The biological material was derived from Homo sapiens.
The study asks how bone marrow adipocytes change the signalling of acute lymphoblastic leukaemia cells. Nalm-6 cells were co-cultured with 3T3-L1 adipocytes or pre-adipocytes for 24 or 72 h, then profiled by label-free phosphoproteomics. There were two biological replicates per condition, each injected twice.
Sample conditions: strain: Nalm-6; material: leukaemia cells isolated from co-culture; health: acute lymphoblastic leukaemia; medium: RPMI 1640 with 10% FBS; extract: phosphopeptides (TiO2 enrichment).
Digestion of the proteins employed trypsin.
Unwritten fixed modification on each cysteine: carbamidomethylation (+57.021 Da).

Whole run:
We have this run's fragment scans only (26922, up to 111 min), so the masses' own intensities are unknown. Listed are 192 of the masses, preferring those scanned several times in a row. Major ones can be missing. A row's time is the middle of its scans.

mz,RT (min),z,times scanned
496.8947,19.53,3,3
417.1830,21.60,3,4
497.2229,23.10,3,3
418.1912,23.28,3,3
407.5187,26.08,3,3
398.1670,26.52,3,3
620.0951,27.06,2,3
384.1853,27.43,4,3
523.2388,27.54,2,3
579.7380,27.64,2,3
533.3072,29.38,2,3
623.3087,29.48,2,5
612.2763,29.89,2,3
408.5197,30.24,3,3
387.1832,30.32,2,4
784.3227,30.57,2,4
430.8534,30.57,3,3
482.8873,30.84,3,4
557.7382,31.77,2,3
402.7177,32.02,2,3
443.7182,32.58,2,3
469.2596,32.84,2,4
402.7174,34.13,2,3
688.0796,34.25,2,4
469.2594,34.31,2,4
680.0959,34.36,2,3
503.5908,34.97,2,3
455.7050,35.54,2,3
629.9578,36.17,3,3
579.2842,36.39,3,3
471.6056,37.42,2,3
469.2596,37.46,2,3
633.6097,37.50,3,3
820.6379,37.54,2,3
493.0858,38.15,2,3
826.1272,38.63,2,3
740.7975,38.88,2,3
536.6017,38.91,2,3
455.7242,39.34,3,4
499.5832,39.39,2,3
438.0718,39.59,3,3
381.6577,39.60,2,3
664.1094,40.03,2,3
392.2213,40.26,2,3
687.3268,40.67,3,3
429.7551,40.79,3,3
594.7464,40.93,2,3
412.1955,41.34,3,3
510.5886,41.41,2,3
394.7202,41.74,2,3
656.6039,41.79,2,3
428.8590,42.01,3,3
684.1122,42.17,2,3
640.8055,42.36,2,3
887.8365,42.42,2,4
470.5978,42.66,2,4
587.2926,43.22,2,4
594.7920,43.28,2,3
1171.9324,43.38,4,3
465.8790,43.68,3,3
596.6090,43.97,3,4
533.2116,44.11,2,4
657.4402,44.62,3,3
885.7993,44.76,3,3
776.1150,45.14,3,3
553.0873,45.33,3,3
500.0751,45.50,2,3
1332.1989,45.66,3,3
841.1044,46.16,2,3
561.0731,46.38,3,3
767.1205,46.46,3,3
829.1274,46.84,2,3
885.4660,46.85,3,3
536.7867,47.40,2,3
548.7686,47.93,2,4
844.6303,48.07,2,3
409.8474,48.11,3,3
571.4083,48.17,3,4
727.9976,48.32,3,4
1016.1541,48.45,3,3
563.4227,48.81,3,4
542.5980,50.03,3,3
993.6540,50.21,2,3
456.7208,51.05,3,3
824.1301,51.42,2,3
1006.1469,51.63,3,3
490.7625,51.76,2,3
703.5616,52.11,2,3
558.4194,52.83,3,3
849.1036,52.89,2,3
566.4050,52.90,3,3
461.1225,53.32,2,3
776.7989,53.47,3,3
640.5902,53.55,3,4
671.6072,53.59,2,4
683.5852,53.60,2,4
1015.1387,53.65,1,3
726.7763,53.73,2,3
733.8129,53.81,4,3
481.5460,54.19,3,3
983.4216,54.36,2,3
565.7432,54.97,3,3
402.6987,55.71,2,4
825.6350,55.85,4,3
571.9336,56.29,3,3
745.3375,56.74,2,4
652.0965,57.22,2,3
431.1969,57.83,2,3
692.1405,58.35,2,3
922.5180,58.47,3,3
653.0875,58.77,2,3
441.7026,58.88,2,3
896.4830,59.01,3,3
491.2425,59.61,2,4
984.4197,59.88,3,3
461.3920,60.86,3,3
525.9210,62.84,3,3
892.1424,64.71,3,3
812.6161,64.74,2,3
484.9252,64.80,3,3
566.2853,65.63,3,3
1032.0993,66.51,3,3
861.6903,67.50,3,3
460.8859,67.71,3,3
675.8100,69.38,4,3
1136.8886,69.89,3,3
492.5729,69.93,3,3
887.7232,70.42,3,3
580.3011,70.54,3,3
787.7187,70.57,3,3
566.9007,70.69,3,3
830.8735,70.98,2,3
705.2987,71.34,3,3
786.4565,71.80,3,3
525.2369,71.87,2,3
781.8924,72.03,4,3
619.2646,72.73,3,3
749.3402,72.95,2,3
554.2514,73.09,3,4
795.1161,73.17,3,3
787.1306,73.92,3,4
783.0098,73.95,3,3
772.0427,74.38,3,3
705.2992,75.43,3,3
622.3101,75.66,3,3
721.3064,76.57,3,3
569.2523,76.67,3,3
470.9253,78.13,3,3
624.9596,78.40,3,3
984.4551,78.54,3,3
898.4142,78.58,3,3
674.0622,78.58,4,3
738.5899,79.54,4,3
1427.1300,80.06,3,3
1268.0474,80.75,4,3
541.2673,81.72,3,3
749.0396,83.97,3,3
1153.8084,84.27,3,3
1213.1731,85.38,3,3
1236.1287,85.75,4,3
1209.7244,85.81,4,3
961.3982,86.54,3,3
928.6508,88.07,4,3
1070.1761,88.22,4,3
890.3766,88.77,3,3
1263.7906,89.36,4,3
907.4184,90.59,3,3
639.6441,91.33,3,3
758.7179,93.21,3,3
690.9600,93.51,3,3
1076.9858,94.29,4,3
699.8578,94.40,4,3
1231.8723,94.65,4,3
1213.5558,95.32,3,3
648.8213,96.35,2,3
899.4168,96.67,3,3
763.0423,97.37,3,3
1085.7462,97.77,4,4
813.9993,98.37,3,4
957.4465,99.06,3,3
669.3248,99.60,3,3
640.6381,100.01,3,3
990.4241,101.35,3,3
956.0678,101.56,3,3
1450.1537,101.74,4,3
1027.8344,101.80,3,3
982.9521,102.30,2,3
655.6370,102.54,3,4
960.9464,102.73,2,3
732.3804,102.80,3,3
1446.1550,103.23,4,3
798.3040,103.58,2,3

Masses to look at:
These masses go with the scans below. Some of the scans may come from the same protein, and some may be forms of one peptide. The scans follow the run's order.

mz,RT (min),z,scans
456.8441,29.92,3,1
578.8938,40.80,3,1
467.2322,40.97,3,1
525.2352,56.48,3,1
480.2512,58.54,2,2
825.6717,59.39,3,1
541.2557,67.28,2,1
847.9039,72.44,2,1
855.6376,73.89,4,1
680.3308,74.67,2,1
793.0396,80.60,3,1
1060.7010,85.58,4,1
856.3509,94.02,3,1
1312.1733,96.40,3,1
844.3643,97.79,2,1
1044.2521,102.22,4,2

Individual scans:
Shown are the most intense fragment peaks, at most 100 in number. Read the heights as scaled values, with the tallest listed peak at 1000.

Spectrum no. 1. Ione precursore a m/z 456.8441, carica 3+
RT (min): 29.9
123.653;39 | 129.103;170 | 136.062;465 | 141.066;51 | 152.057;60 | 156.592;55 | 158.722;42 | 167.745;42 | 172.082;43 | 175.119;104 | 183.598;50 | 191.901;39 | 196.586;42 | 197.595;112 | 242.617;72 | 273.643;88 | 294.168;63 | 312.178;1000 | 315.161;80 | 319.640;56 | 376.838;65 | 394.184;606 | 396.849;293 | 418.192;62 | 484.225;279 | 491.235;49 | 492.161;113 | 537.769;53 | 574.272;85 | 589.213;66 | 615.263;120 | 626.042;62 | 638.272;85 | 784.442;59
Marked peaks: y1 = 175.119, y2 = 312.178, y2²⁺ = 156.592, y4 = 484.225, y4²⁺ = 242.617, y5 = 615.263, y2-H2O = 294.168, b4-H2O = 492.161, b5-H2O = 589.213
Candidate sequences:
1) EGS[+79.9663]RPM[+15.9949]MGDHR (confidence 85%)
2) other (confidence 15%)

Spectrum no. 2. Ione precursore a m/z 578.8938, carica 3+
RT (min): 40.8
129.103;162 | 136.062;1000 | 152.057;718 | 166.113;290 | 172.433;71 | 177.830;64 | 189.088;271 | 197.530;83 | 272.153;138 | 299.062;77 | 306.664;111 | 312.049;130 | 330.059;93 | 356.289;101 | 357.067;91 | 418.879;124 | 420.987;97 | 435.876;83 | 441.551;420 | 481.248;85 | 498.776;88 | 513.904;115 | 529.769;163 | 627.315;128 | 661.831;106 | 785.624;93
Marked peaks: y2²⁺ = 166.113, y4²⁺ = 272.153, y5-H3PO4²⁺ = 306.664, y8-H3PO4²⁺ = 498.776, y10-H3PO4²⁺ = 627.315, a2 = 189.088
Candidate sequences:
1) SES[+79.9663]PCLRDS[+79.9663]PDRR (confidence 50%)
2) S[+79.9663]ESPCLRDS[+79.9663]PDRR (confidence 40%)

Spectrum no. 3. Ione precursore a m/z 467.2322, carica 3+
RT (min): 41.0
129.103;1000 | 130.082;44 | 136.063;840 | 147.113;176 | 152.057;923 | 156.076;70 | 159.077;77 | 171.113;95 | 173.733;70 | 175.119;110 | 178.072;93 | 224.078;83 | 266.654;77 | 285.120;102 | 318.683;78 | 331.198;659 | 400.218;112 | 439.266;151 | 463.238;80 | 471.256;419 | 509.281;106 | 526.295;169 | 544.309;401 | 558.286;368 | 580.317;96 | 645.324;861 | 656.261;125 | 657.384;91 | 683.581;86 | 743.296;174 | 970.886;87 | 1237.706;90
Marked peaks: y1 = 147.113, y3 = 331.198, y5²⁺ = 285.120, y6 = 656.261, y7 = 743.296, b5 = 544.309, b6 = 657.384, y1-H2O = 129.103, y4-H3PO4 = 400.218, y5-H3PO4 = 471.256, y6-H3PO4 = 558.286, y7-H3PO4 = 645.324, b4-H2O = 439.266, b5-H2O = 526.295, SA internal = 159.077
Candidate sequences:
1) KIQSSLSSAS[+79.9663]PSK (confidence 98%)

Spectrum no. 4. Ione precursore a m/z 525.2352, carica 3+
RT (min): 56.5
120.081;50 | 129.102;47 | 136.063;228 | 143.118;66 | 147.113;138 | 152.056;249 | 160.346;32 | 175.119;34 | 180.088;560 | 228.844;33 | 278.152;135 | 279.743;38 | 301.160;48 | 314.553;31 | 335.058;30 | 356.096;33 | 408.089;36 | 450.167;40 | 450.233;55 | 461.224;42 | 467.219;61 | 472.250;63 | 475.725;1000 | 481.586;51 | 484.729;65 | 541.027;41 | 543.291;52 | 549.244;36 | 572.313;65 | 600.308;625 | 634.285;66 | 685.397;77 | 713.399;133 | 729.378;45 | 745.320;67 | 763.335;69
Marked peaks: y1 = 147.113, y2 = 278.152, y4 = 450.233, b4 = 472.250, b5 = 543.291, b6 = 600.308, b7 = 713.399, y1-H2O = 129.102, y6-H3PO4 = 634.285, y7-H3PO4 = 763.335, y9-H3PO4²⁺ = 467.219, a6 = 572.313, a7 = 685.397
Candidate sequences:
1) LRSDAGLES[+79.9663]DTAMK (confidence 95%)
2) LRSDAGLESDT[+79.9663]AMK (confidence 5%)

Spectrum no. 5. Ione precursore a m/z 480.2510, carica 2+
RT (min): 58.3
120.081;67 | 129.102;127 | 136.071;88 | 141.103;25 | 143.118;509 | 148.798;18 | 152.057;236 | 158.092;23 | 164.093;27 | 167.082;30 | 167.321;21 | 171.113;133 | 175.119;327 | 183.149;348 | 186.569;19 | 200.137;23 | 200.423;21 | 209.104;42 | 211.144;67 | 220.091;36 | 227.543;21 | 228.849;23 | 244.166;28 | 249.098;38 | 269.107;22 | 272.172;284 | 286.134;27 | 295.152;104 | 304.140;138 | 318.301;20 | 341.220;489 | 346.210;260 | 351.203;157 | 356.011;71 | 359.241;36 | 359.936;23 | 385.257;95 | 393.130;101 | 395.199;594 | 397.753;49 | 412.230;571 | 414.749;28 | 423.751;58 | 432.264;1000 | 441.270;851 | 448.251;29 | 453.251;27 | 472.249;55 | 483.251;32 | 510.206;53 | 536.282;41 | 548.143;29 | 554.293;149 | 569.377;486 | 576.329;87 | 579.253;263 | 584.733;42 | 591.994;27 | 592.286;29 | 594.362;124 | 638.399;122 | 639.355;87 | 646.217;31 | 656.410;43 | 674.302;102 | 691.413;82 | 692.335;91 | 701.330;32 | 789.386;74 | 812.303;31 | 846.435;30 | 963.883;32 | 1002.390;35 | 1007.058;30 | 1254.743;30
Marked peaks: y2 = 244.166, y3 = 341.220, y5 = 579.253, y6 = 692.335, y7 = 789.386, y7²⁺ = 395.199, b2 = 171.113, y1-H2O = 129.102, y6-H3PO4 = 594.362, y7-H3PO4 = 691.413, y7-H3PO4²⁺ = 346.210, a2 = 143.118
Candidate sequences:
1) AVPIGT[+79.9663]PPK (confidence 98%)

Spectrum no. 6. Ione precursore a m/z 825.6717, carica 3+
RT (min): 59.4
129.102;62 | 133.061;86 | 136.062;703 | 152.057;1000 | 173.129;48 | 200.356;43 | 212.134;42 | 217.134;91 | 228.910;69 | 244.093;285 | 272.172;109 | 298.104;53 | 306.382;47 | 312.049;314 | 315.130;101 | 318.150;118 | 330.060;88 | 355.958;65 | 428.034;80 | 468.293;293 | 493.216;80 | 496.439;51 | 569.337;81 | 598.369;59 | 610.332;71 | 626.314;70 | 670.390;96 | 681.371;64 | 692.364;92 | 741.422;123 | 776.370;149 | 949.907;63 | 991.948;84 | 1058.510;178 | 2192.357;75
Marked peaks: y2 = 272.172, y4 = 468.293, y5 = 569.337, y6 = 670.390, y7 = 741.422, b2 = 244.093, b3 = 315.130, b3-NH3 = 298.104
Candidate sequences:
1) DQAFCKQENEDS[+79.9663]SDATTPVPR (confidence 45%)
2) DQAFCKQENEDSS[+79.9663]DATTPVPR (confidence 40%)

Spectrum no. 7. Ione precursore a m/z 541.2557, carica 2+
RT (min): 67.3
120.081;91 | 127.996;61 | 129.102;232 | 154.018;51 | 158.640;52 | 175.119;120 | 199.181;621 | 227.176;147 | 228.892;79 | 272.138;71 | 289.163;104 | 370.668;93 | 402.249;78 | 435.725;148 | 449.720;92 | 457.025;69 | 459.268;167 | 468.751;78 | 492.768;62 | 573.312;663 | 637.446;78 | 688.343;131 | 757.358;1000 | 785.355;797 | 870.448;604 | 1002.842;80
Marked peaks: y1 = 175.119, y2 = 289.163, y3 = 402.249, y4 = 459.268, y5 = 573.312, y6 = 688.343, b2 = 227.176, y2-NH3 = 272.138, y7-H3PO4 = 757.358, y8-H3PO4 = 870.448, y8-H3PO4²⁺ = 435.725, a2 = 199.181
Candidate sequences:
1) LLS[+79.9663]DNGINR (confidence 99%)

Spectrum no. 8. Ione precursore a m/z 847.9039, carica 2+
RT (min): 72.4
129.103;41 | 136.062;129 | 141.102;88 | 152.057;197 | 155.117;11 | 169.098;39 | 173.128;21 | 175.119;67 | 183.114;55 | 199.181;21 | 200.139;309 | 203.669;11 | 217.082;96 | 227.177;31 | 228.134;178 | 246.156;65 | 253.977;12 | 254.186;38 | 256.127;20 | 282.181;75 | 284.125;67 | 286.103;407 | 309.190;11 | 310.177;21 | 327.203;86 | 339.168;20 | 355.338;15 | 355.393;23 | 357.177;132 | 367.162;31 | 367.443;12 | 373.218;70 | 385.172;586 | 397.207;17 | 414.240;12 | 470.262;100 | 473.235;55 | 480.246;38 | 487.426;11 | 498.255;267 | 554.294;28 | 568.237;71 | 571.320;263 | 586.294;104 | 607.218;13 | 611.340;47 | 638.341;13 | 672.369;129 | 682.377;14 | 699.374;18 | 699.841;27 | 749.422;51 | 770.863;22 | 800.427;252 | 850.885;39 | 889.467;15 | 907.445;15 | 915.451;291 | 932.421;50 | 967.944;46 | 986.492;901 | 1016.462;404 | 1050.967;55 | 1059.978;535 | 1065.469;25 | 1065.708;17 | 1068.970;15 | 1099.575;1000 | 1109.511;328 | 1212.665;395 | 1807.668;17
Marked peaks: y1 = 175.119, y3 = 373.218, y5 = 571.320, y6 = 672.369, y7 = 800.427, y8 = 915.451, y9 = 986.492, y10 = 1099.575, y11 = 1212.665, b2 = 217.082, y5-NH3 = 554.294, b3-H3PO4 = 286.103, b4-H3PO4 = 385.172, b5-H3PO4 = 498.255, b6-H3PO4 = 611.340, b7-H3PO4 = 682.377, II-CO internal = 199.181, II internal = 227.177, TPTP internal = 397.207
Candidate sequences:
1) TDS[+79.9663]VIIADQTPTPTR (confidence 95%)

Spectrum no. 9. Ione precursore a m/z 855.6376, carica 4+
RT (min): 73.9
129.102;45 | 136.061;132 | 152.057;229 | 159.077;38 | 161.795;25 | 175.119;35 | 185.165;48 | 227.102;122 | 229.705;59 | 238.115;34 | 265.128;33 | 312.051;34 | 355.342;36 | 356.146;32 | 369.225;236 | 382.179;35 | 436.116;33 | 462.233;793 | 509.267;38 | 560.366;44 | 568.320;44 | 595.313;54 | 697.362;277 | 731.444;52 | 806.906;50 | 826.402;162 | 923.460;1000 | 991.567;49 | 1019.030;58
Marked peaks: y1 = 175.119, y3 = 369.225, y5 = 568.320, y6 = 697.362, y7 = 826.402, y8 = 923.460, y8²⁺ = 462.233, b2 = 159.077, EP internal = 227.102, PEE internal = 356.146
Candidate sequences:
1) GTEPS[+79.9663]PGGTPQPSRPVS[+79.9663]PAGPPEGVPEEAQPPR (confidence 30%)
2) GTEPSPGGT[+79.9663]PQPSRPVS[+79.9663]PAGPPEGVPEEAQPPR (confidence 10%)
3) GTEPS[+79.9663]PGGT[+79.9663]PQPSRPVSPAGPPEGVPEEAQPPR (confidence 10%)
4) GTEPS[+79.9663]PGGTPQPS[+79.9663]RPVSPAGPPEGVPEEAQPPR (confidence 5%)
5) other (confidence 45%)

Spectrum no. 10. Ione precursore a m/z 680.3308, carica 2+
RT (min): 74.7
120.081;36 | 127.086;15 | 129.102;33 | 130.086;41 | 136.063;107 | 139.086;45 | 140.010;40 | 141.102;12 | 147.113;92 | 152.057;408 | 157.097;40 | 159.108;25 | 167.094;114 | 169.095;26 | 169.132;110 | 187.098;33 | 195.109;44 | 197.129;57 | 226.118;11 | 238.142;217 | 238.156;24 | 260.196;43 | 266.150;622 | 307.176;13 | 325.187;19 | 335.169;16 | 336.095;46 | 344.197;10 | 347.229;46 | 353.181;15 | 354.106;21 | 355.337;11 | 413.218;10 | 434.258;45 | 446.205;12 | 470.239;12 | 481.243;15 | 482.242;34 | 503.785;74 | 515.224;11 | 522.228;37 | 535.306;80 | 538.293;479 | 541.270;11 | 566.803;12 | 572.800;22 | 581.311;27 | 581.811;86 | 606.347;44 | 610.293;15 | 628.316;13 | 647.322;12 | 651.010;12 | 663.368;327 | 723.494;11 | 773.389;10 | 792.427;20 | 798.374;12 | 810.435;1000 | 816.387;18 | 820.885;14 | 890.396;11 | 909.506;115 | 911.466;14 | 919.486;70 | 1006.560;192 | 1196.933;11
Marked peaks: y1 = 147.113, y2 = 260.196, y3 = 347.229, y4 = 434.258, y5 = 535.306, y6 = 606.347, y7 = 663.368, y8 = 810.435, y9 = 909.506, y10 = 1006.560, y10²⁺ = 503.785, b3 = 354.106, y1-H2O = 129.102, y1-NH3 = 130.086, y8-H2O = 792.427, y11-H3PO4²⁺ = 538.293, y12-H3PO4²⁺ = 581.811, b2-H2O = 169.095, b3-H2O = 336.095, b4-H3PO4 = 353.181, PV-CO internal = 169.132, PV internal = 197.129, PVF internal = 344.197, imm F = 120.081
Candidate sequences:
1) VSS[+79.9663]PVFGATSSIK (confidence 95%)

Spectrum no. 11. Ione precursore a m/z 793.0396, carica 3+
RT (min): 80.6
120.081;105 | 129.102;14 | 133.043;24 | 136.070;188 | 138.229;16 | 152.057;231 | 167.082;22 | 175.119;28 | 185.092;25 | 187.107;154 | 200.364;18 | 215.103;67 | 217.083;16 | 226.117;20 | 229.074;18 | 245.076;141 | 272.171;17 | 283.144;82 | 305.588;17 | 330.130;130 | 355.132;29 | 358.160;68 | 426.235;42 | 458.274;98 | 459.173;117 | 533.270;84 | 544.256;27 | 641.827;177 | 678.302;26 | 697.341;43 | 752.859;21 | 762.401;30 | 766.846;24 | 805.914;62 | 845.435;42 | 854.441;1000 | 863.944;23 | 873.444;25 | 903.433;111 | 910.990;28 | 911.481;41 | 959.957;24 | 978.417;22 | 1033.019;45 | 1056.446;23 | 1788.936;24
Marked peaks: y1 = 175.119, y5 = 533.270, y17²⁺ = 903.433, b2 = 215.103, b3 = 330.130, b4 = 459.173, y13-H3PO4²⁺ = 641.827, y15-H3PO4²⁺ = 762.401, y16-H3PO4²⁺ = 805.914, y17-H3PO4²⁺ = 854.441, y18-H3PO4²⁺ = 910.990, y20-H3PO4²⁺ = 1033.019, a2 = 187.107, PS-H2O internal = 167.082, PS internal = 185.092, DE-CO internal = 217.083, QP internal = 226.117, DE internal = 245.076, DEL internal = 358.160, PSLQ internal = 426.235
Candidate sequences:
1) DVDELPSLQPSVGS[+79.9663]PSRPSSSR (confidence 60%)
2) DVDELPSLQPS[+79.9663]VGSPSRPSSSR (confidence 25%)
3) other (confidence 15%)

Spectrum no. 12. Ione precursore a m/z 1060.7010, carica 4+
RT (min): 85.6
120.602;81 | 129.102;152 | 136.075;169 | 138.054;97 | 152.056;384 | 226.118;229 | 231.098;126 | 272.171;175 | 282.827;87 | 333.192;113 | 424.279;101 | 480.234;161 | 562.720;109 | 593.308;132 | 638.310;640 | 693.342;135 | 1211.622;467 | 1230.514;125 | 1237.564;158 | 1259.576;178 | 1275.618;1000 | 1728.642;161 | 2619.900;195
Marked peaks: y2 = 333.192, y3 = 480.234, y4 = 593.308, y10 = 1275.618, y10²⁺ = 638.310, b11 = 1237.564, y1-H2O = 129.102, y10-CH4SO = 1211.622, y11-H2O²⁺ = 693.342, QP internal = 226.118, TE internal = 231.098, imm Y = 136.075
Candidate sequences:
1) YGTELNQGDMKPPS[+79.9663]YDSDEGNETEVQPQQNSQLM[+15.9949]WK (confidence 20%)
2) YGTELNQGDMKPPSYDS[+79.9663]DEGNETEVQPQQNSQLM[+15.9949]WK (confidence 20%)
3) YGTELNQGDMKPPSYDSDEGNET[+79.9663]EVQPQQNSQLM[+15.9949]WK (confidence 10%)
4) other (confidence 50%)

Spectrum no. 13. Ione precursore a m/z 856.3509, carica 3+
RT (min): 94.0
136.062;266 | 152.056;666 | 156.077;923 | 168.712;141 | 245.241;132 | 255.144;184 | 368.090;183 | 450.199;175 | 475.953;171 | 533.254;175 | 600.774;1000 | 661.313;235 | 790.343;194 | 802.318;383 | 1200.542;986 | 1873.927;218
Marked peaks: y1 = 156.077, y2 = 255.144, y4 = 533.254, y6 = 661.313, y7 = 790.343, y12 = 1200.542, y12²⁺ = 600.774, b3 = 368.090
Candidate sequences:
1) AES[+79.9663]PTPGMAQGMEPGAGQEGAMFVH (confidence 70%)
2) AESPT[+79.9663]PGMAQGMEPGAGQEGAMFVH (confidence 15%)

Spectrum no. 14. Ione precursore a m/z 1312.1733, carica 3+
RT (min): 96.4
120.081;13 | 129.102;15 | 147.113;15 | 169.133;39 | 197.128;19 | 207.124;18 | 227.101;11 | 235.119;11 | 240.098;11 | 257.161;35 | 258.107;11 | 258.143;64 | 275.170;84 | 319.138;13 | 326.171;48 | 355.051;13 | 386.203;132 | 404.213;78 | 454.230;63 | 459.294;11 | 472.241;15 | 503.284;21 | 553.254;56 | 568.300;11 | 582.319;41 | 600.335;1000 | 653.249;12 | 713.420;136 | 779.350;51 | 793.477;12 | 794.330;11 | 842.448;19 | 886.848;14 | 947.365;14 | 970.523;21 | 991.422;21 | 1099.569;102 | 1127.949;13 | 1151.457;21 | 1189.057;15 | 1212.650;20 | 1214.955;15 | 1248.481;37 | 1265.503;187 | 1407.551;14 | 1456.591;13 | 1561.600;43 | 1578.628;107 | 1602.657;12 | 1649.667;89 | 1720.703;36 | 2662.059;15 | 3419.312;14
Marked peaks: y1 = 147.113, y2 = 275.170, y3 = 404.213, y4 = 503.284, y5 = 600.335, y6 = 713.420, y8 = 970.523, y9 = 1099.569, y10 = 1212.650, b3 = 319.138, b5 = 553.254, b7 = 779.350, b9 = 991.422, b10 = 1151.457, b11 = 1265.503, b14 = 1578.628, b15 = 1649.667, b16 = 1720.703, y1-H2O = 129.102, y2-H2O = 257.161, y2-NH3 = 258.143, y3-H2O = 386.203, y5-H2O = 582.319, y14-NH3²⁺ = 886.848, b11-NH3 = 1248.481, b14-NH3 = 1561.600, PV-CO internal = 169.133, PV internal = 197.128, PH-CO internal = 207.124, PE internal = 227.101, PH internal = 235.119, EQ-H2O internal = 240.098, EQ internal = 258.107, PVE internal = 326.171, PVEQ internal = 454.230, imm F = 120.081
Candidate sequences:
1) NGFPHPEPDCNPSEAAS[+79.9663]EES[+79.9663]NS[+79.9663]EIEQEIPVEQK (confidence 90%)

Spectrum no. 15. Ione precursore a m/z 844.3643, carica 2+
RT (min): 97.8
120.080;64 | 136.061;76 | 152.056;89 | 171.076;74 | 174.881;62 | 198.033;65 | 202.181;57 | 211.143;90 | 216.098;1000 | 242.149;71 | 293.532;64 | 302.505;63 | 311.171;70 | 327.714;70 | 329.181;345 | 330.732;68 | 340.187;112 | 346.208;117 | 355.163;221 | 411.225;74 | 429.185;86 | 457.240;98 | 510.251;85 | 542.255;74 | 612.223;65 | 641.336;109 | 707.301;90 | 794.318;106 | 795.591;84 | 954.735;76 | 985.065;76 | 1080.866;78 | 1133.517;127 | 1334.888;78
Marked peaks: b2 = 216.098, b3 = 329.181, b4 = 457.240, y6-H3PO4 = 707.301, y7-H3PO4 = 794.318, y10-H3PO4 = 1133.517, b3-H2O = 311.171, PL internal = 211.143, LQ internal = 242.149, PLE internal = 340.187, imm F = 120.080
Candidate sequences:
1) TNLQPLESTQS[+79.9663]QDF (confidence 55%)
2) TNLQPLEST[+79.9663]QSQDF (confidence 25%)
3) TNLQPLES[+79.9663]TQSQDF (confidence 10%)

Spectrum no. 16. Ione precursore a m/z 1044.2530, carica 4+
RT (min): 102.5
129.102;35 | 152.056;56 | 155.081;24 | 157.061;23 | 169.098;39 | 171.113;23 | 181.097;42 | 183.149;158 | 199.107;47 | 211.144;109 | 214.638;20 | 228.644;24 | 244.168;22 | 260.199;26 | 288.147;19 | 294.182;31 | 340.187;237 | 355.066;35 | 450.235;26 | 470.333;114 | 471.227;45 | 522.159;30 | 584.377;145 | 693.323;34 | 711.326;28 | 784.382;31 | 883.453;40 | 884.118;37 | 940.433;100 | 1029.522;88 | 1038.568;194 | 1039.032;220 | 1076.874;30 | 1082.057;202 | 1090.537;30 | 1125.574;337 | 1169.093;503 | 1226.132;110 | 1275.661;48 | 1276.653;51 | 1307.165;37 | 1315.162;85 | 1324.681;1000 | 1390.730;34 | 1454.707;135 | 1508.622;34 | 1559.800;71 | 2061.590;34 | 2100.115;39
Marked peaks: y2 = 260.199, y4 = 470.333, y5 = 584.377, y20²⁺ = 1082.057, y21²⁺ = 1125.574, y22²⁺ = 1169.093, y25²⁺ = 1324.681, y25³⁺ = 883.453, y27²⁺ = 1454.707, y29²⁺ = 1559.800, y1-H2O = 129.102, y19-H2O²⁺ = 1029.522, b2-H2O = 157.061, b5-H2O = 522.159, b14-H2O = 1508.622, GP internal = 155.081, PT-CO internal = 171.113, PT-H2O internal = 181.097, PI-CO internal = 183.149, PT internal = 199.107, PI internal = 211.144, PIE internal = 340.187, PIEM internal = 471.227
Candidate sequences:
1) SSS[+79.9663]PTSSLTQPIEMPTLSSSPTEERPTVGPGQQDNPLLK (confidence 30%)
2) SS[+79.9663]SPTSSLTQPIEMPTLSSSPTEERPTVGPGQQDNPLLK (confidence 15%)
3) S[+79.9663]SSPTSSLTQPIEMPTLSSSPTEERPTVGPGQQDNPLLK (confidence 5%)
4) other (confidence 50%)

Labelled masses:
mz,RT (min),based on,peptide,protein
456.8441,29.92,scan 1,EGS[+79.9663]RPM[+15.9949]MGDHR,SAFB2
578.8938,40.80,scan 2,SES[+79.9663]PCLRDS[+79.9663]PDRR (site uncertain),SATB2
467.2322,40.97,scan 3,KIQSSLSSAS[+79.9663]PSK,OBI1
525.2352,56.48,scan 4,LRSDAGLES[+79.9663]DTAMK (site uncertain),DDX21
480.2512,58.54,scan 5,AVPIGT[+79.9663]PPK,PATL1
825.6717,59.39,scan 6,DQAFCKQENEDS[+79.9663]SDATTPVPR (site uncertain),NFRKB
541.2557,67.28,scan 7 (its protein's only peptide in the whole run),LLS[+79.9663]DNGINR,BRPF3 (rests on one peptide)
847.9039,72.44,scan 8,TDS[+79.9663]VIIADQTPTPTR,ATF7
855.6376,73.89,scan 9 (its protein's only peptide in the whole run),GTEPS[+79.9663]PGGTPQPSRPVS[+79.9663]PAGPPEGVPEEAQPPR (only a guess),"BCL7C, if the peptide is right (rests on one peptide)"
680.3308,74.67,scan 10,VSS[+79.9663]PVFGATSSIK,RBBP8
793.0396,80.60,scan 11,DVDELPSLQPSVGS[+79.9663]PSRPSSSR (site uncertain),STRN
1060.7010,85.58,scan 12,YGTELNQGDMKPPS[+79.9663]YDSDEGNETEVQPQQNSQLM[+15.9949]WK (only a guess),"STRN, if the peptide is right"
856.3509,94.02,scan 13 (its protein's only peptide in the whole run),AES[+79.9663]PTPGMAQGMEPGAGQEGAMFVH (site uncertain),MON1A (rests on one peptide)
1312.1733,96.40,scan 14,NGFPHPEPDCNPSEAAS[+79.9663]EES[+79.9663]NS[+79.9663]EIEQEIPVEQK,DDX21
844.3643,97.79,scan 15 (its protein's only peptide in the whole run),TNLQPLESTQS[+79.9663]QDF (site uncertain),GINS2 (rests on one peptide)
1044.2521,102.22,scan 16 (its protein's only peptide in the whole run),SSS[+79.9663]PTSSLTQPIEMPTLSSSPTEERPTVGPGQQDNPLLK (only a guess),"KDM3B, if the peptide is right (rests on one peptide)"

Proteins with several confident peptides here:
- Scans 4 and 14: 2 peptides of Nucleolar RNA helicase 2 (DDX21, Q9NR30). These scans cover residues 5-18 and 152-184 of its 783 residues.